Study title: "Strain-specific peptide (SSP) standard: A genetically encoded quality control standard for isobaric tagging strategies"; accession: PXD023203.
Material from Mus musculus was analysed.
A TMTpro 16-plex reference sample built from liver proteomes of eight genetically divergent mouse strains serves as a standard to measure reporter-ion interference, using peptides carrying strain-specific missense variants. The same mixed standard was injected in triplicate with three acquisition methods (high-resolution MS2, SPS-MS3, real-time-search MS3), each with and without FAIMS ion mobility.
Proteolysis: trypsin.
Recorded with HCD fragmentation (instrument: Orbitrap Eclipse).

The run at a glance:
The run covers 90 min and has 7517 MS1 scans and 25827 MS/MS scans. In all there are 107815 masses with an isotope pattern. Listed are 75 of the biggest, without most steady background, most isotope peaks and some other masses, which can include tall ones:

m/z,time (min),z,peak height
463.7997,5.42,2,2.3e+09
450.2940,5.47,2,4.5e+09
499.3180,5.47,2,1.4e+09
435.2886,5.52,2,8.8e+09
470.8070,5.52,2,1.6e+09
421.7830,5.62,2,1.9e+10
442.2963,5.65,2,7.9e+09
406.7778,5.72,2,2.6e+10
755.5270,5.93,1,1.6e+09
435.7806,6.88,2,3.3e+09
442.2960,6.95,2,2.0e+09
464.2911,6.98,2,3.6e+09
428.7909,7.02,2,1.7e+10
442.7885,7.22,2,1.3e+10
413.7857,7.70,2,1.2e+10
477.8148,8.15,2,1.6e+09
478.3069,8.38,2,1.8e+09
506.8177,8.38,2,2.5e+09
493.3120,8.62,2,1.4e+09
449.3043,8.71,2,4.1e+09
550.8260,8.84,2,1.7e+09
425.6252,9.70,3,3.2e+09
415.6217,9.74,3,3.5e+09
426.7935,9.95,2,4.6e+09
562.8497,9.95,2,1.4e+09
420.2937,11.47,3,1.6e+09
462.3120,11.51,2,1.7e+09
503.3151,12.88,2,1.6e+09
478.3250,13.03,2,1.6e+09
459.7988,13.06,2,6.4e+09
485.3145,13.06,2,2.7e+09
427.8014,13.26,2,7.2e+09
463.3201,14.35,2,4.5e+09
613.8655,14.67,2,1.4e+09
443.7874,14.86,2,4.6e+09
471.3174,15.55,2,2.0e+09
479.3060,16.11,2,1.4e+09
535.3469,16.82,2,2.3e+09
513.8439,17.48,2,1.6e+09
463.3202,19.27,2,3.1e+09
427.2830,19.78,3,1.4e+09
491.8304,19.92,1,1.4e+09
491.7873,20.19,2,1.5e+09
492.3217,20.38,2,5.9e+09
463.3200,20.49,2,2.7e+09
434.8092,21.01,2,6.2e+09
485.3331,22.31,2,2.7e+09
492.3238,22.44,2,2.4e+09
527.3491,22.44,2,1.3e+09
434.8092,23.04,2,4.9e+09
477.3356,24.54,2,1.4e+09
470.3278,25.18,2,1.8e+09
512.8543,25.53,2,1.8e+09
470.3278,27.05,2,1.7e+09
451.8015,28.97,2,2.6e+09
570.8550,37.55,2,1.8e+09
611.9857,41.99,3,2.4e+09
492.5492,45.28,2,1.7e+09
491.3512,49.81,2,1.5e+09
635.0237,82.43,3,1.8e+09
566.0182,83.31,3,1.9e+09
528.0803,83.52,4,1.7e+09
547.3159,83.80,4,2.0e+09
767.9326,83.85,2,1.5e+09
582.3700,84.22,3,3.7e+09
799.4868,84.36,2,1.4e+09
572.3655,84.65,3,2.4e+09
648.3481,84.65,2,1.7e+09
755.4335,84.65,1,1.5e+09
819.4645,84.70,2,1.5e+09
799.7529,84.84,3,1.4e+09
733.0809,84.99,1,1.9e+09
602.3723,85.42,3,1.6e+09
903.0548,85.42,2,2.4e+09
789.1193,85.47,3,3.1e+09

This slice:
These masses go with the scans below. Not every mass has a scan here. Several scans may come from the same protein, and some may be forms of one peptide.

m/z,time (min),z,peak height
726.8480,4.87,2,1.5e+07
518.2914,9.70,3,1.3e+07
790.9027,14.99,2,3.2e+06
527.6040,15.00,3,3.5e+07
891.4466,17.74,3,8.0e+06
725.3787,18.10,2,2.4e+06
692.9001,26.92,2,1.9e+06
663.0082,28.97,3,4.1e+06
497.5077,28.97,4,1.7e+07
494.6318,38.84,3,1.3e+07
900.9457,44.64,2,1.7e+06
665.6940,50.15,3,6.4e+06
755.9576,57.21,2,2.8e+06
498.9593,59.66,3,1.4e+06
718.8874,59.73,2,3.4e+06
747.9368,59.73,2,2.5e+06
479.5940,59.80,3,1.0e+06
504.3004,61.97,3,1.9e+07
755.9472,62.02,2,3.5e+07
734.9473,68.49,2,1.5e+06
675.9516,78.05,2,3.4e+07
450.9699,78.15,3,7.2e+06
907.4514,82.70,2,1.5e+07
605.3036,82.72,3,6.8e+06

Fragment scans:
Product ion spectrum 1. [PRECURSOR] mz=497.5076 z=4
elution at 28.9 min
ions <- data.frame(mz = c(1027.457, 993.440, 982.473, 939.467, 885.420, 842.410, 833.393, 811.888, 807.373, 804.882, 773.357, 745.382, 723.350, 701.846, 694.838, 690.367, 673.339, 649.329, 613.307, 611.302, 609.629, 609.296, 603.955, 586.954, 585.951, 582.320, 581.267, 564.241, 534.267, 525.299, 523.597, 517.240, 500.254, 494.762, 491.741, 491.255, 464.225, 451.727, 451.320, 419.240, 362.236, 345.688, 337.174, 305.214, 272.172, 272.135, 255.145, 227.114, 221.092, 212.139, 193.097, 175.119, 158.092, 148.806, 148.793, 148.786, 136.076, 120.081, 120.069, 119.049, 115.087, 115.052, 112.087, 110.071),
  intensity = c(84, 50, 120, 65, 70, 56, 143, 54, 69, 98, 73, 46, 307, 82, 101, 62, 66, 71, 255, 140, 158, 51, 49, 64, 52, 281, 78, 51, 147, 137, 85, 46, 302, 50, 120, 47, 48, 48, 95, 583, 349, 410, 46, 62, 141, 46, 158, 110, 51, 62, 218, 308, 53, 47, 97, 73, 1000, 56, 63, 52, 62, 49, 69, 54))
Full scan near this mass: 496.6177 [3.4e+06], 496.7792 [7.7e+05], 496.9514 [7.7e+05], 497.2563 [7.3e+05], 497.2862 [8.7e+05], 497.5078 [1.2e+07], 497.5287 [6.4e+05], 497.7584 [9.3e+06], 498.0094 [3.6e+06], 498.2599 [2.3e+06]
Candidate peptides: {"[TMTpro]-GYGYSRPPDRDFPR": 0.99}
From: Serine hydrolase BPHL (Bphl, Q8R164)
Peak identities:
| m/z | ion |
|---|---|
| 175.119 | y1+ |
| 272.172 | y2+ |
| 419.240 | y3+ |
| 534.267 | y4+ |
| 690.367 | y5+ |
| 345.688 | y5++ |
| 451.727 | y7++ |
| 500.254 | y8++ |
| 362.236 | b1+ |
| 525.299 | b2+ |
| 582.320 | b3+ |
| 745.382 | b4+ |
| 494.762 | b6++ |
| 649.329 | b9++ |
| 523.597 | b11+++ |
| 158.092 | y1-NH3+ |
| 255.145 | y2-NH3+ |
| 517.240 | y4-NH3+ |
| 673.339 | y5-NH3+ |
| 337.174 | y5-NH3++ |
| 885.420 | y7-NH3+ |
| 982.473 | y8-NH3+ |
| 491.741 | y8-NH3++ |
| 613.307 | y10-NH3++ |
| 694.838 | y11-NH3++ |
| 723.350 | y12-NH3++ |
| 804.882 | y13-NH3++ |
| 193.097 | int YG-CO |
| 221.092 | int YG |
| 272.135 | int DR |
| 464.225 | int GYSR |
| 581.267 | int PPDRD |
| 112.087 | imm R-NH3 |
| 120.081 | imm F |
| 136.076 | imm Y |
| 305.214 | tag ion |

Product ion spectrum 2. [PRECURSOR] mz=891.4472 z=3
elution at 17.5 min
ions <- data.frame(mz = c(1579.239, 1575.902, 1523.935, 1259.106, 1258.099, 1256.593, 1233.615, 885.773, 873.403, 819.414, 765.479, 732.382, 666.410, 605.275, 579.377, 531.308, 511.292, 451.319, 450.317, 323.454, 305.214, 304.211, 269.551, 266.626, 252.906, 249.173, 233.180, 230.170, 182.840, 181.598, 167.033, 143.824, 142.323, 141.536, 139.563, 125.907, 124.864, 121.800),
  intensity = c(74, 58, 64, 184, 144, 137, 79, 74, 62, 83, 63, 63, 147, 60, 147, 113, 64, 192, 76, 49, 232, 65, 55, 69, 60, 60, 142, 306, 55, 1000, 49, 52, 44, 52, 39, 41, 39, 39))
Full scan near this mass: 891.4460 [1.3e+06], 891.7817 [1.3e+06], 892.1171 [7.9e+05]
Candidate peptides: {"[TMTpro]-PESNSAEGSDRSEEQVSGAK[TMTpro]": 0.90}
From: 2-hydroxyacyl-CoA lyase 1 (Hacl1, Q9QXE0)
Peak identities:
| m/z | ion |
|---|---|
| 451.319 | y1+ |
| 579.377 | y3+ |
| 666.410 | y4+ |
| 765.479 | y5+ |
| 531.308 | b2+ |
| 732.382 | b4+ |
| 819.414 | b5+ |
| 885.773 | precursor-NH3+++ |
| 305.214 | tag ion |

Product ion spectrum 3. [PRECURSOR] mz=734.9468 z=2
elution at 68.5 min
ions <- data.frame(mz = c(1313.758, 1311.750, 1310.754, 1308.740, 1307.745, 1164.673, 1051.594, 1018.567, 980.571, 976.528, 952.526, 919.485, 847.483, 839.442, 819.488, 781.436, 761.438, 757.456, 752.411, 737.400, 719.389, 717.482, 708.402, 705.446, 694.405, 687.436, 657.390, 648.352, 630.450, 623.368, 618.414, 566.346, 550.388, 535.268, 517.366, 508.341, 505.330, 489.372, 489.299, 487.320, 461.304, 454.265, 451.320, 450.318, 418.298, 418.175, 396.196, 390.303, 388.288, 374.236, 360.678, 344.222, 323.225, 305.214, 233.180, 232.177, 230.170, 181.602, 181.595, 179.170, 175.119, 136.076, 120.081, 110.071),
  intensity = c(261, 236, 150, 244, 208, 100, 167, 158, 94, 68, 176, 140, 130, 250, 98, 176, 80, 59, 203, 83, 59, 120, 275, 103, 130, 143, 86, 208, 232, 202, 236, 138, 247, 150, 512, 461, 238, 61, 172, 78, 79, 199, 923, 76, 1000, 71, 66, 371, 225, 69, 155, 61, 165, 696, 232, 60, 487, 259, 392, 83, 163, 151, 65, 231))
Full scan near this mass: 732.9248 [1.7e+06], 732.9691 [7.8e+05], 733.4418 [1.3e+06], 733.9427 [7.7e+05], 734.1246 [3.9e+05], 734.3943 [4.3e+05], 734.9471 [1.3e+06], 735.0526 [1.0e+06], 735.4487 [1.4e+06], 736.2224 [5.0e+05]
Candidate peptides: {"[TMTpro]-IVIMPC[Carbamidomethyl]K[TMTpro]": 0.60}
From: DNA polymerase zeta catalytic subunit (Rev3l, Q61493), if the peptide is right
Peak identities:
| m/z | ion |
|---|---|
| 451.320 | y1+ |
| 708.402 | y3+ |
| 839.442 | y4+ |
| 952.526 | y5+ |
| 1051.594 | y6+ |
| 418.298 | b1+ |
| 517.366 | b2+ |
| 630.450 | b3+ |
| 1018.567 | b6+ |
| 390.303 | a1+ |
| 489.372 | a2+ |
| 305.214 | tag ion |

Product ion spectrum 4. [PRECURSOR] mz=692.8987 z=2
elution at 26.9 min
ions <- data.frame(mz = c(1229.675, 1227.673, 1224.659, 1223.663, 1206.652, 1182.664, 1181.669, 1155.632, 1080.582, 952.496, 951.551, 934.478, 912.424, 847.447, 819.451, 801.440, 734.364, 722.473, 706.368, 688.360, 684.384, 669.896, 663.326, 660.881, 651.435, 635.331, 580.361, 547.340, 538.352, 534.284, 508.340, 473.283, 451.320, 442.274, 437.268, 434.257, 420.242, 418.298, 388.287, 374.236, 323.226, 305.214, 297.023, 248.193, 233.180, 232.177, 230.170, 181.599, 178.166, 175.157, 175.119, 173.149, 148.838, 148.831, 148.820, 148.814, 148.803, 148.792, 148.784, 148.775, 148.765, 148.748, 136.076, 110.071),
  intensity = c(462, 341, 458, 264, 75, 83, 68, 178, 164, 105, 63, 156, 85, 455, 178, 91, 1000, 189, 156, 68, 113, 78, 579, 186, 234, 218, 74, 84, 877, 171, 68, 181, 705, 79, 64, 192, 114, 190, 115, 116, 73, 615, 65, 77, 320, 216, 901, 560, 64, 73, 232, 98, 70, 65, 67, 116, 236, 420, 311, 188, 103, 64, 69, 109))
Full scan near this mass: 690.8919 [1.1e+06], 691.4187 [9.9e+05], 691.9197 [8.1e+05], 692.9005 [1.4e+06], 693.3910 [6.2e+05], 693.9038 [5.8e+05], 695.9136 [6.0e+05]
Candidate peptides: {"[TMTpro]-S[Formyl]NEAISK[TMTpro]": 0.90}
From: 2-hydroxyacyl-CoA lyase 1 (Hacl1, Q9QXE0)
Peak identities:
| m/z | ion |
|---|---|
| 451.320 | y1+ |
| 538.352 | y2+ |
| 651.435 | y3+ |
| 722.473 | y4+ |
| 420.242 | b1+ |
| 534.284 | b2+ |
| 663.326 | b3+ |
| 734.364 | b4+ |
| 847.447 | b5+ |
| 934.478 | b6+ |
| 635.331 | a3+ |
| 706.368 | a4+ |
| 819.451 | a5+ |
| 684.384 | precursor-NH3++ |
| 305.214 | tag ion |

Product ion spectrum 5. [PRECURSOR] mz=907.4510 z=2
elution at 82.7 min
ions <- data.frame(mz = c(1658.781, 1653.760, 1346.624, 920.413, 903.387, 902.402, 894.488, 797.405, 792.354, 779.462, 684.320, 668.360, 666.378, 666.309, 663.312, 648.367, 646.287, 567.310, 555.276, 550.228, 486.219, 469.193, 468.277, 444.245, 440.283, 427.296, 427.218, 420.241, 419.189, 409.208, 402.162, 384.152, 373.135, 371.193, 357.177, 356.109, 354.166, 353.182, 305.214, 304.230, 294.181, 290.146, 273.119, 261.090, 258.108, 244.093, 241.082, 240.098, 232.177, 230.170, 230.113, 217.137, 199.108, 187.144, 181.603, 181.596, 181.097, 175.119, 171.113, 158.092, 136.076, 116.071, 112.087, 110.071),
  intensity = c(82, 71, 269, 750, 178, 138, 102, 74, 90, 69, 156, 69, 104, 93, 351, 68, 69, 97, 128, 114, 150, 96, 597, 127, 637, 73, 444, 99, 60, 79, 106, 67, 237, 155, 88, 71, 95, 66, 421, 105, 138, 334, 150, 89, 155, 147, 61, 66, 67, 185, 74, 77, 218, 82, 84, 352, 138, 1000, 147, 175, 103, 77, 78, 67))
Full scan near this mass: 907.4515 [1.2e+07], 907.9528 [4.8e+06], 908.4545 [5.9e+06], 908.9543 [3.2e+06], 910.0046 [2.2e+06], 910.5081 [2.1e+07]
Candidate peptides: {"[TMTpro]-YPTIDQELMEDR": 0.99}
From: All-trans-retinol dehydrogenase [NAD(+)] ADH4 (Adh4, Q9QYY9)
Peak identities:
| m/z | ion |
|---|---|
| 175.119 | y1+ |
| 290.146 | y2+ |
| 419.189 | y3+ |
| 550.228 | y4+ |
| 663.312 | y5+ |
| 792.354 | y6+ |
| 920.413 | y7+ |
| 1346.624 | y11+ |
| 468.277 | b1+ |
| 666.378 | b3+ |
| 779.462 | b4+ |
| 894.488 | b5+ |
| 158.092 | y1-NH3+ |
| 273.119 | y2-NH3+ |
| 402.162 | y3-NH3+ |
| 646.287 | y5-NH3+ |
| 902.402 | y7-H2O+ |
| 903.387 | y7-NH3+ |
| 648.367 | b3-H2O+ |
| 440.283 | a1+ |
| 171.113 | int PT-CO |
| 181.097 | int PT-H2O |
| 199.108 | int PT |
| 230.113 | int QE-CO |
| 240.098 | int QE-H2O |
| 244.093 | int DQ |
| 258.108 | int QE |
| 261.090 | int ME |
| 353.182 | int QEL-H2O |
| 357.177 | int IDQ |
| 371.193 | int QEL |
| 373.135 | int DQE |
| 427.218 | int PTID |
| 486.219 | int IDQE |
| 555.276 | int PTIDQ |
| 684.320 | int PTIDQE |
| 112.087 | imm R-NH3 |
| 136.076 | imm Y |
| 305.214 | tag ion |

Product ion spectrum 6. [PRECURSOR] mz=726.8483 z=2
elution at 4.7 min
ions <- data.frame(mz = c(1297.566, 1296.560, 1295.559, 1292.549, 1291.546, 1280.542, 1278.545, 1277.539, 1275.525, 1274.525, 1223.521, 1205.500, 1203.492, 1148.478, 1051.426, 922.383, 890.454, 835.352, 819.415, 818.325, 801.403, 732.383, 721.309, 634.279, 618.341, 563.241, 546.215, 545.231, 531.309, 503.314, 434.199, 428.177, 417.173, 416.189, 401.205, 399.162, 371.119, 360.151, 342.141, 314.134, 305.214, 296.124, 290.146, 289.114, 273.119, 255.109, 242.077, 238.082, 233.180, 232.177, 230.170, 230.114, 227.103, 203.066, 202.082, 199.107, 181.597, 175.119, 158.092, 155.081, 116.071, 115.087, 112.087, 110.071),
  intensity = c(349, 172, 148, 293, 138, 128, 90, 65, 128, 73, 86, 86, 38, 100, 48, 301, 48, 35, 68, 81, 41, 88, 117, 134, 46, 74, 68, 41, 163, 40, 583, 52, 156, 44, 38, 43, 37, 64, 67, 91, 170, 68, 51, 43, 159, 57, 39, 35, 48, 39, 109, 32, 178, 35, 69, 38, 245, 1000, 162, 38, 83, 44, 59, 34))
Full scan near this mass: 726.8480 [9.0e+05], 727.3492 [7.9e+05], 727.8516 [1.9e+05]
Against scan 2, this peptide measures about 1219.64 Da lighter. Recurring here: that scan's b2+, b4+ and b5+.
Candidate peptides: {"[TMTpro]-PESNSAEGSDR": 0.99}
From: 2-hydroxyacyl-CoA lyase 1 (Hacl1, Q9QXE0)
Peak identities:
| m/z | ion |
|---|---|
| 175.119 | y1+ |
| 290.146 | y2+ |
| 434.199 | y4+ |
| 563.241 | y5+ |
| 634.279 | y6+ |
| 721.309 | y7+ |
| 835.352 | y8+ |
| 922.383 | y9+ |
| 1051.426 | y10+ |
| 531.309 | b2+ |
| 618.341 | b3+ |
| 732.383 | b4+ |
| 819.415 | b5+ |
| 890.454 | b6+ |
| 158.092 | y1-NH3+ |
| 273.119 | y2-NH3+ |
| 360.151 | y3-NH3+ |
| 416.189 | y4-H2O+ |
| 417.173 | y4-NH3+ |
| 545.231 | y5-H2O+ |
| 546.215 | y5-NH3+ |
| 818.325 | y8-NH3+ |
| 801.403 | b5-H2O+ |
| 503.314 | a2+ |
| 202.082 | int SN |
| 203.066 | int SD |
| 289.114 | int SNS |
| 112.087 | imm R-NH3 |
| 305.214 | tag ion |

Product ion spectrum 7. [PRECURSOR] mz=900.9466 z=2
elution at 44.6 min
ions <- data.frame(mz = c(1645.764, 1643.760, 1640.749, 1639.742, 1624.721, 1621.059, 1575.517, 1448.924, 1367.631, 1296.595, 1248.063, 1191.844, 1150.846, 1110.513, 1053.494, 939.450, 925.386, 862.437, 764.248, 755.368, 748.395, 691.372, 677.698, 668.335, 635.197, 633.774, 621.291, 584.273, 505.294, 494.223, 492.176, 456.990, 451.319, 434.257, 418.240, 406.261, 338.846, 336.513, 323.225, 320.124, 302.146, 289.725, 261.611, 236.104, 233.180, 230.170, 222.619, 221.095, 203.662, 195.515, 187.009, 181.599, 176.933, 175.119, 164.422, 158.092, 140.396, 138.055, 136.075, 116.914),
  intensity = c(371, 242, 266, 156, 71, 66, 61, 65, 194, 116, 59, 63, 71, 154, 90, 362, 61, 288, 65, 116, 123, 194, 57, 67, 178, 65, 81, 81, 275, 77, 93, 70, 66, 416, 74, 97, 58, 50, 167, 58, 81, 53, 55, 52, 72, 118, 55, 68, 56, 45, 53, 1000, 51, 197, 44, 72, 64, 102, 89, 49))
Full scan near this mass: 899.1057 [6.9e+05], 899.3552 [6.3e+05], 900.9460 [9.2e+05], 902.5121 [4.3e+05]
Candidate peptides: {"[TMTpro]-EAWGNPSSSYVSGR": 0.99}
From: Selenocysteine lyase (Scly, Q9JLI6)
Peak identities:
| m/z | ion |
|---|---|
| 175.119 | y1+ |
| 418.240 | y4+ |
| 668.335 | y6+ |
| 755.368 | y7+ |
| 939.450 | y9+ |
| 1053.494 | y10+ |
| 1110.513 | y11+ |
| 1296.595 | y12+ |
| 1367.631 | y13+ |
| 434.257 | b1+ |
| 505.294 | b2+ |
| 691.372 | b3+ |
| 748.395 | b4+ |
| 862.437 | b5+ |
| 158.092 | y1-NH3+ |
| 302.146 | y3-NH3+ |
| 406.261 | a1+ |
| 621.291 | int PSSSYV |
| 136.075 | imm Y |

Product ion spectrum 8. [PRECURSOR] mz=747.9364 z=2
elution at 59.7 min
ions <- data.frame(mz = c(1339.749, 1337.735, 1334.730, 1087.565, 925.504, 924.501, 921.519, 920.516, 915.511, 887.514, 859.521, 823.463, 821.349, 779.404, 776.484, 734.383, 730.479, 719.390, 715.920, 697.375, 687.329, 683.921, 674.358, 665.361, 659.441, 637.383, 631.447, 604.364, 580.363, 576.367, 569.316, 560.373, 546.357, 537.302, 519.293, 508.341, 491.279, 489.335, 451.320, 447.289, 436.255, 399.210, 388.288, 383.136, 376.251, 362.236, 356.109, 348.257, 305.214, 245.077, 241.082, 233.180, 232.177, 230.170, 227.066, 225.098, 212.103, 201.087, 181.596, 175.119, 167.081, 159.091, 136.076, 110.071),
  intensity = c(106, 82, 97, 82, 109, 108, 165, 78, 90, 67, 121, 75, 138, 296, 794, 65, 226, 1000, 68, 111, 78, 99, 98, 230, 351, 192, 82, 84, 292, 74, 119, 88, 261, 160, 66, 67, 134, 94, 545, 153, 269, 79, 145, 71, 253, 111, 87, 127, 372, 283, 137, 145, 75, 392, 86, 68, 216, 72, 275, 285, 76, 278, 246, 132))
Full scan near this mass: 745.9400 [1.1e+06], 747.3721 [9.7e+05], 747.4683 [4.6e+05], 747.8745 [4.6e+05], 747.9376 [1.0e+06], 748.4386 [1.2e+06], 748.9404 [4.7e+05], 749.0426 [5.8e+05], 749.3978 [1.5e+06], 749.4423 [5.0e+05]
Candidate peptides: {"[TMTpro]-GT[Formyl]LDPVEK[TMTpro]": 0.90}
From: Heat shock cognate 71 kDa protein (Hspa8, P63017)
Peak identities:
| m/z | ion |
|---|---|
| 451.320 | y1+ |
| 580.363 | y2+ |
| 776.484 | y4+ |
| 362.236 | b1+ |
| 491.279 | b2+ |
| 604.364 | b3+ |
| 719.390 | b4+ |
| 915.511 | b6+ |
| 576.367 | a3+ |
| 887.514 | a6+ |
| 305.214 | tag ion |

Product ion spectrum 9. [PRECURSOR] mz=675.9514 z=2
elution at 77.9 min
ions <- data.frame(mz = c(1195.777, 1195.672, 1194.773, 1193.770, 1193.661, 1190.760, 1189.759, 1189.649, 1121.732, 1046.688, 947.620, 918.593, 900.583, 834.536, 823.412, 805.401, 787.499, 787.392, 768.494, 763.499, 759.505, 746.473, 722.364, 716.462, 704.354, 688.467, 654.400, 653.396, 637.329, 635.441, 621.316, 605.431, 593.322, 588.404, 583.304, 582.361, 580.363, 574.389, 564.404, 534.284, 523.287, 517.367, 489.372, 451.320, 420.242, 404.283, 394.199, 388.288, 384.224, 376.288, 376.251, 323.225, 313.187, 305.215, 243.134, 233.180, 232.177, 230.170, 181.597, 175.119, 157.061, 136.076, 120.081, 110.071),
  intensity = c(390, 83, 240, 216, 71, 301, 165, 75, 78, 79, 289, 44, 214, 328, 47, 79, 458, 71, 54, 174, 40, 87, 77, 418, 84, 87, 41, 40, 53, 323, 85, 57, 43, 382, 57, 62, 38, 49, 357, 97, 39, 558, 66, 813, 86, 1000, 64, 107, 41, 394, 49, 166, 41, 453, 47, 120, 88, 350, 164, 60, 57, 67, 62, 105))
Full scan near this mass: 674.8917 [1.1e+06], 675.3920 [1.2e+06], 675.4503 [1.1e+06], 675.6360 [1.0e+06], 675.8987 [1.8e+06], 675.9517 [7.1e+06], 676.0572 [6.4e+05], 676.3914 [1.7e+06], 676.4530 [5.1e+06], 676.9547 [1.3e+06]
Candidate peptides: {"[TMTpro]-VIAQALK[TMTpro]": 0.99}
From: 2-hydroxyacyl-CoA lyase 1 (Hacl1, Q9QXE0)
Peak identities:
| m/z | ion |
|---|---|
| 451.320 | y1+ |
| 564.404 | y2+ |
| 635.441 | y3+ |
| 763.499 | y4+ |
| 834.536 | y5+ |
| 947.620 | y6+ |
| 404.283 | b1+ |
| 517.367 | b2+ |
| 588.404 | b3+ |
| 716.462 | b4+ |
| 787.499 | b5+ |
| 900.583 | b6+ |
| 746.473 | y4-NH3+ |
| 376.288 | a1+ |
| 489.372 | a2+ |
| 688.467 | a4+ |
| 759.505 | a5+ |
| 313.187 | int IAQ |
| 384.224 | int IAQA |
| 305.215 | tag ion |

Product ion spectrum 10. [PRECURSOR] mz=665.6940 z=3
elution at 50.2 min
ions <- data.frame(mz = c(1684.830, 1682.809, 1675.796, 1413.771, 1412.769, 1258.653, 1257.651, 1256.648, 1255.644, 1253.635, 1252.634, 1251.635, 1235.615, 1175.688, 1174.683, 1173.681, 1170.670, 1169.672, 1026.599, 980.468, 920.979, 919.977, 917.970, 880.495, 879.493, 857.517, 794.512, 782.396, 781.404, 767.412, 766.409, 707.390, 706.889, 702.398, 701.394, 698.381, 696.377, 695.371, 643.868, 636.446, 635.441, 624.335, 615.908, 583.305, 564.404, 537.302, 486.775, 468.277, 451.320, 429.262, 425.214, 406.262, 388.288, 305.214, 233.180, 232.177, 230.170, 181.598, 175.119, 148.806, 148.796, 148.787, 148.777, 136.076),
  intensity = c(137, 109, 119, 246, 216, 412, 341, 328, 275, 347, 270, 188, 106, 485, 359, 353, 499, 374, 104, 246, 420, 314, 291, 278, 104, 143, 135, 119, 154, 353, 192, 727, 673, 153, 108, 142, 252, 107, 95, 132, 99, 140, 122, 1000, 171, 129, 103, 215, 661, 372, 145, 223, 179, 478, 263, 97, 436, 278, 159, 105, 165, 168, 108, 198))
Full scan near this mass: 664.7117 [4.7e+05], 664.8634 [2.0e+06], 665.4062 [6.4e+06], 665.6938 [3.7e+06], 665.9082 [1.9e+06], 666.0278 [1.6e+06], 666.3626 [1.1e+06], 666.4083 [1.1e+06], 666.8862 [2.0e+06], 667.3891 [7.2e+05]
Candidate peptides: {"[TMTpro]-YDPTIEDSYRK[TMTpro]": 0.99}
From: Ras-related protein Rap-1A (Rap1a, P62835) (or a close relative)
Peak identities:
| m/z | ion |
|---|---|
| 451.320 | y1+ |
| 857.517 | y4+ |
| 429.262 | y4++ |
| 486.775 | y5++ |
| 1412.769 | y9+ |
| 706.889 | y9++ |
| 468.277 | b1+ |
| 583.305 | b2+ |
| 781.404 | b4+ |
| 698.381 | y9-NH3++ |
| 136.076 | imm Y |
| 305.214 | tag ion |
| 707.390 | y9++ iso1 |
| 1413.771 | y9+ iso1 |
Probably mixed in: [TMTpro]-TMSAALK[TMTpro] (2+), giving b2+ 537.302, y2+ 564.404, b3+ 624.335, y3+ 635.441, b4+ 695.371, b5+ 766.409, b6+ 879.493

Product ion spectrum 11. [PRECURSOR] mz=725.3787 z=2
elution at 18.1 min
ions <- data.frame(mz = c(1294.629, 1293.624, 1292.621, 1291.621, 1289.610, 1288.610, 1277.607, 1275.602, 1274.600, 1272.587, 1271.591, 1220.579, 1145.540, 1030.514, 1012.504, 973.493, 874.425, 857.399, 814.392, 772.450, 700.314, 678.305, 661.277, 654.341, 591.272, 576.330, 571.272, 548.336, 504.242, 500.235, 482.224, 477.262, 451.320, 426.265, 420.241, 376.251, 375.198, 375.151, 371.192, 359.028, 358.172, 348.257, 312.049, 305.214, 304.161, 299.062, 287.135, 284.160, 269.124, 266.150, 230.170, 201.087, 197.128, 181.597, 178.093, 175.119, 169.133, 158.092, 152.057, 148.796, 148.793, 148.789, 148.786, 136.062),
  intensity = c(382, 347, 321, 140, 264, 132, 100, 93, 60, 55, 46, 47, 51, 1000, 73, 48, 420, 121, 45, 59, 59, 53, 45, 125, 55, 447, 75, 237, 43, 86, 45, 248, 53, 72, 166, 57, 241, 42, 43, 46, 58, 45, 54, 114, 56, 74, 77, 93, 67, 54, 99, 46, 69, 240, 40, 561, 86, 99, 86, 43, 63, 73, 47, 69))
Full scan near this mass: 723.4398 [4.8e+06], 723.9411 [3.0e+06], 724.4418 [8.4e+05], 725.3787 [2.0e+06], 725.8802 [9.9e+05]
Candidate peptides: {"[TMTpro]-DGVPVSSEAER": 0.99}
From: Endoplasmic reticulum-Golgi intermediate compartment protein 3 (Ergic3, Q9CQE7)
Peak identities:
| m/z | ion |
|---|---|
| 175.119 | y1+ |
| 304.161 | y2+ |
| 375.198 | y3+ |
| 504.242 | y4+ |
| 591.272 | y5+ |
| 678.305 | y6+ |
| 874.425 | y8+ |
| 973.493 | y9+ |
| 1030.514 | y10+ |
| 420.241 | b1+ |
| 477.262 | b2+ |
| 576.330 | b3+ |
| 772.450 | b5+ |
| 158.092 | y1-NH3+ |
| 287.135 | y2-NH3+ |
| 358.172 | y3-NH3+ |
| 661.277 | y6-NH3+ |
| 857.399 | y8-NH3+ |
| 1012.504 | y10-H2O+ |
| 548.336 | a3+ |
| 169.133 | int VP-CO |
| 197.128 | int VP |
| 201.087 | int EA |
| 266.150 | int PVS-H2O |
| 284.160 | int PVS |
| 371.192 | int PVSS |
| 375.151 | int SSEA |
| 500.235 | int PVSSE |
| 571.272 | int PVSSEA |
| 305.214 | tag ion |

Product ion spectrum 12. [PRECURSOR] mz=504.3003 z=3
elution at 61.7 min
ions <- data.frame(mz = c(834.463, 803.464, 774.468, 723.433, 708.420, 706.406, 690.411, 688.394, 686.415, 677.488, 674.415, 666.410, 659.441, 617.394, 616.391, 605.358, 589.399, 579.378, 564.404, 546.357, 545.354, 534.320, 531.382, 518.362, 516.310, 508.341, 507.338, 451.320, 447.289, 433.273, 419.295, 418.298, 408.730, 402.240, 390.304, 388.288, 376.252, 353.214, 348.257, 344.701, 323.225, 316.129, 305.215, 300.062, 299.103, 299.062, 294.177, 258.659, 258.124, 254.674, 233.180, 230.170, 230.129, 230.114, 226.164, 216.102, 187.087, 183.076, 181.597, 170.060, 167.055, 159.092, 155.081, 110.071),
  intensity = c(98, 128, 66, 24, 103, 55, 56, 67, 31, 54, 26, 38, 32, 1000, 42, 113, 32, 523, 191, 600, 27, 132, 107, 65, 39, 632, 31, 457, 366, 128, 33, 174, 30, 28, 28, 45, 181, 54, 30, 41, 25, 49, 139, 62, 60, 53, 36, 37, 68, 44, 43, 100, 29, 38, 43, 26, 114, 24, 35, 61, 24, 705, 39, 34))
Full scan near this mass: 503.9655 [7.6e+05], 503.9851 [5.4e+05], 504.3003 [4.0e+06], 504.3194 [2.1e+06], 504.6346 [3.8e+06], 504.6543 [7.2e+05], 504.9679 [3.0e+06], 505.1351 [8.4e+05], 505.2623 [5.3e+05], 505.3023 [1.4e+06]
Candidate peptides: {"[TMTpro]-AAVAWEAGK[TMTpro]": 0.90}
Peak identities:
| m/z | ion |
|---|---|
| 451.320 | y1+ |
| 226.164 | y1++ |
| 508.341 | y2+ |
| 254.674 | y2++ |
| 579.378 | y3+ |
| 708.420 | y4+ |
| 376.252 | b1+ |
| 447.289 | b2+ |
| 546.357 | b3+ |
| 617.394 | b4+ |
| 690.411 | y4-H2O+ |
| 348.257 | a1+ |
| 419.295 | a2+ |
| 518.362 | a3+ |
| 589.399 | a4+ |
| 230.129 | int AW-CO |
| 258.124 | int AW |
| 316.129 | int WE |
| 159.092 | imm W |
| 305.215 | tag ion |
Probably mixed in: [TMTpro]-QTATQLLK[TMTpro] (3+), giving b2+ 534.320, y2+ 564.404, b3+ 605.358, y3+ 677.488, b4+ 706.406, b5+ 834.463

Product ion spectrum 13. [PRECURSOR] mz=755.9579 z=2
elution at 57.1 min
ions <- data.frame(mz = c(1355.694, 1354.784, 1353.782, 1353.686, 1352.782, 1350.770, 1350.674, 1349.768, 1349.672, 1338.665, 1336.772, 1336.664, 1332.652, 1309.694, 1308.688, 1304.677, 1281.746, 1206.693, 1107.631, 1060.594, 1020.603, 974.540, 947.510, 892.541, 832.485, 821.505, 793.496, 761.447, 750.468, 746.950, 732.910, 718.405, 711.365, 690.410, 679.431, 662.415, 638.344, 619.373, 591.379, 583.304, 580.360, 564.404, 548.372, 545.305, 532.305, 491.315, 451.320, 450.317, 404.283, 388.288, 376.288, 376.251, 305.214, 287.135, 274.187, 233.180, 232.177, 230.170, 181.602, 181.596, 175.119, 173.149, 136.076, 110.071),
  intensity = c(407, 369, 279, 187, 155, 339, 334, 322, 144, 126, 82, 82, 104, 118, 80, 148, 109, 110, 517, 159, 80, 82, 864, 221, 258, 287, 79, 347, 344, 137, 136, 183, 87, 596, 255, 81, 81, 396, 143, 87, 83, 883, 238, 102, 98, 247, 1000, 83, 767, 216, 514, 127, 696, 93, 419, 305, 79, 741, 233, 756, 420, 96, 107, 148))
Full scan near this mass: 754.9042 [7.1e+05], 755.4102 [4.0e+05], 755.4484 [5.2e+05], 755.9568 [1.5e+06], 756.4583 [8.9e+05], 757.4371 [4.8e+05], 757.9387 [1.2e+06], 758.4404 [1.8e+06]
Candidate peptides: {"[TMTpro]-VSQAAADLK[TMTpro]": 0.99}
From: Guanine nucleotide-binding protein G(I)/G(S)/G(O) subunit gamma-5 (Gng5, Q80SZ7)
Peak identities:
| m/z | ion |
|---|---|
| 451.320 | y1+ |
| 564.404 | y2+ |
| 679.431 | y3+ |
| 750.468 | y4+ |
| 821.505 | y5+ |
| 892.541 | y6+ |
| 1020.603 | y7+ |
| 1107.631 | y8+ |
| 404.283 | b1+ |
| 491.315 | b2+ |
| 619.373 | b3+ |
| 690.410 | b4+ |
| 761.447 | b5+ |
| 832.485 | b6+ |
| 947.510 | b7+ |
| 1060.594 | b8+ |
| 376.288 | a1+ |
| 591.379 | a3+ |
| 662.415 | a4+ |
| 746.950 | precursor-H2O++ |
| 287.135 | int SQA |
| 305.214 | tag ion |

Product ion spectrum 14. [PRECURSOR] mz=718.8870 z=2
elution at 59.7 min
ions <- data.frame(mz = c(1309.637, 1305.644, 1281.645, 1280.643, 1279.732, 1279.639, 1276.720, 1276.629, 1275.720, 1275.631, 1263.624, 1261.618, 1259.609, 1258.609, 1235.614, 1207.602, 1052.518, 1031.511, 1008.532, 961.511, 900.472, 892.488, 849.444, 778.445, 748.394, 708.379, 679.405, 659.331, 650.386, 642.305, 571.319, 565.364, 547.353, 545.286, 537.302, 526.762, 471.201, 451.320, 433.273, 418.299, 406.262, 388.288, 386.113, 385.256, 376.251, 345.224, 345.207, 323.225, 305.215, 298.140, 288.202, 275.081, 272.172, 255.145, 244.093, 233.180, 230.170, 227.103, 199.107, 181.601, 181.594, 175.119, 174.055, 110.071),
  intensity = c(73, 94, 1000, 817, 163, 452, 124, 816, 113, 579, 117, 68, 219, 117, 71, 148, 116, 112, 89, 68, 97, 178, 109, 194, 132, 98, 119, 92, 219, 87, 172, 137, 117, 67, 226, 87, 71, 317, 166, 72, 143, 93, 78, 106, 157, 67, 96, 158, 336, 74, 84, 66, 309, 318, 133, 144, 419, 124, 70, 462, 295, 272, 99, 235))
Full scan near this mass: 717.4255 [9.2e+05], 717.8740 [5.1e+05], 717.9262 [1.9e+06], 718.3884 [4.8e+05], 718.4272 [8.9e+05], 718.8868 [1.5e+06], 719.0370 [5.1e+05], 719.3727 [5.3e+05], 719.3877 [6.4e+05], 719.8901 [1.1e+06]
Candidate peptides: {"[TMTpro]-TMLQNC[Carbamidomethyl]LPR": 0.99}
From: 2-hydroxyacyl-CoA lyase 1 (Hacl1, Q9QXE0)
Peak identities:
| m/z | ion |
|---|---|
| 175.119 | y1+ |
| 272.172 | y2+ |
| 385.256 | y3+ |
| 545.286 | y4+ |
| 659.331 | y5+ |
| 900.472 | y7+ |
| 1031.511 | y8+ |
| 406.262 | b1+ |
| 537.302 | b2+ |
| 650.386 | b3+ |
| 778.445 | b4+ |
| 892.488 | b5+ |
| 1052.518 | b6+ |
| 255.145 | y2-NH3+ |
| 642.305 | y5-NH3+ |
| 305.215 | tag ion |

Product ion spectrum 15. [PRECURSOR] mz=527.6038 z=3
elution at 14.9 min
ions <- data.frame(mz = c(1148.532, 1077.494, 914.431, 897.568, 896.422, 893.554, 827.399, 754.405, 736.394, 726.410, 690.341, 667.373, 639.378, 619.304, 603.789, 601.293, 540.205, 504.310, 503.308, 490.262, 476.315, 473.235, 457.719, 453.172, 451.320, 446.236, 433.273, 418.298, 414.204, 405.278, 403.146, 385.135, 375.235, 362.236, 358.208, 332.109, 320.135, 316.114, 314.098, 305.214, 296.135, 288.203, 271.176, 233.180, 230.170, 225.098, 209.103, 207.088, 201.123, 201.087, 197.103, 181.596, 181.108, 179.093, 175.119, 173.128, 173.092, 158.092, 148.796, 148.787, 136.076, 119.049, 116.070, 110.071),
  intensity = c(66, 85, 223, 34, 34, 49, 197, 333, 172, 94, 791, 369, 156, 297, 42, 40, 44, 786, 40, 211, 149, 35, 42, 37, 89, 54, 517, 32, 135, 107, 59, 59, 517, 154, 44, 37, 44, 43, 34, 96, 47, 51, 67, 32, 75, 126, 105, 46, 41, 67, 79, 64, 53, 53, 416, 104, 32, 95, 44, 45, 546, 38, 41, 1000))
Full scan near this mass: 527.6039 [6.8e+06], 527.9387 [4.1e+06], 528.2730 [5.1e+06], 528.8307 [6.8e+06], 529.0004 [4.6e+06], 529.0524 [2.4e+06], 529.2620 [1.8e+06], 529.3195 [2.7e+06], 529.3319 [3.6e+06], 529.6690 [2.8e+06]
Candidate peptides: {"[TMTpro]-GAAYSHAEDSIR": 0.99}
From: 2-hydroxyacyl-CoA lyase 1 (Hacl1, Q9QXE0)
Peak identities:
| m/z | ion |
|---|---|
| 175.119 | y1+ |
| 288.203 | y2+ |
| 375.235 | y3+ |
| 490.262 | y4+ |
| 619.304 | y5+ |
| 690.341 | y6+ |
| 827.399 | y7+ |
| 414.204 | y7++ |
| 914.431 | y8+ |
| 457.719 | y8++ |
| 1077.494 | y9+ |
| 1148.532 | y10+ |
| 362.236 | b1+ |
| 433.273 | b2+ |
| 504.310 | b3+ |
| 667.373 | b4+ |
| 754.405 | b5+ |
| 446.236 | b6++ |
| 603.789 | b9++ |
| 158.092 | y1-NH3+ |
| 271.176 | y2-NH3+ |
| 358.208 | y3-NH3+ |
| 473.235 | y4-NH3+ |
| 601.293 | y5-H2O+ |
| 896.422 | y8-H2O+ |
| 736.394 | b5-H2O+ |
| 405.278 | a2+ |
| 476.315 | a3+ |
| 639.378 | a4+ |
| 726.410 | a5+ |
| 173.092 | int AE-CO |
| 173.128 | int SI-CO |
| 181.108 | int HA-CO |
| 197.103 | int SH-CO |
| 201.087 | int AE |
| 201.123 | int SI |
| 207.088 | int SH-H2O |
| 209.103 | int HA |
| 225.098 | int SH |
| 296.135 | int SHA |
| 314.098 | int EDS-H2O |
| 316.114 | int AED |
| 332.109 | int EDS |
| 403.146 | int AEDS |
| 453.172 | int HAED |
| 110.071 | imm H |
| 136.076 | imm Y |
| 305.214 | tag ion |

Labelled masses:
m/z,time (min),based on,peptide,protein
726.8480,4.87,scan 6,[TMTpro]-PESNSAEGSDR,Hacl1
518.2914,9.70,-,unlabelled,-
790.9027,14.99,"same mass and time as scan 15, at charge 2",[TMTpro]-GAAYSHAEDSIR,Hacl1
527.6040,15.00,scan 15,[TMTpro]-GAAYSHAEDSIR,Hacl1
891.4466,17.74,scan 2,[TMTpro]-PESNSAEGSDRSEEQVSGAK[TMTpro],Hacl1
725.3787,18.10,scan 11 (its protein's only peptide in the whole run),[TMTpro]-DGVPVSSEAER,Ergic3 (rests on one peptide)
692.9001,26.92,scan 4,[TMTpro]-S[Formyl]NEAISK[TMTpro],Hacl1
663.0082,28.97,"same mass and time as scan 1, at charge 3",[TMTpro]-GYGYSRPPDRDFPR,Bphl
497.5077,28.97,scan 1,[TMTpro]-GYGYSRPPDRDFPR,Bphl
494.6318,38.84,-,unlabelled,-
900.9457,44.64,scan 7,[TMTpro]-EAWGNPSSSYVSGR,Scly
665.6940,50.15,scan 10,[TMTpro]-YDPTIEDSYRK[TMTpro],Rap1a (or a close relative)
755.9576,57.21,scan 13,[TMTpro]-VSQAAADLK[TMTpro],Gng5
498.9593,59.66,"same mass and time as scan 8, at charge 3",[TMTpro]-GT[Formyl]LDPVEK[TMTpro],Hspa8
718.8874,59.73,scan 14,[TMTpro]-TMLQNC[Carbamidomethyl]LPR,Hacl1
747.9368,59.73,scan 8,[TMTpro]-GT[Formyl]LDPVEK[TMTpro],Hspa8
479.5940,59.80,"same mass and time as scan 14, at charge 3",[TMTpro]-TMLQNC[Carbamidomethyl]LPR,Hacl1
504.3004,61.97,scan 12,[TMTpro]-AAVAWEAGK[TMTpro],-
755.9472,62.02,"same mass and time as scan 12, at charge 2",[TMTpro]-AAVAWEAGK[TMTpro],-
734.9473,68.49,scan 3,[TMTpro]-IVIMPC[Carbamidomethyl]K[TMTpro] (uncertain),"Rev3l, if the peptide is right"
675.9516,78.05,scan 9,[TMTpro]-VIAQALK[TMTpro],Hacl1
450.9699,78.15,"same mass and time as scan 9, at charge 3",[TMTpro]-VIAQALK[TMTpro],Hacl1
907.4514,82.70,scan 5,[TMTpro]-YPTIDQELMEDR,Adh4
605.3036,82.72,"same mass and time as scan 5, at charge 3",[TMTpro]-YPTIDQELMEDR,Adh4

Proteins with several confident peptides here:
- Scans 2, 4, 6, 9, 14 and 15: 6 peptides of 2-hydroxyacyl-CoA lyase 1 (Hacl1, Q9QXE0). These scans cover residues 2-28, 226-237, 362-368 and 410-418 of its 581 residues.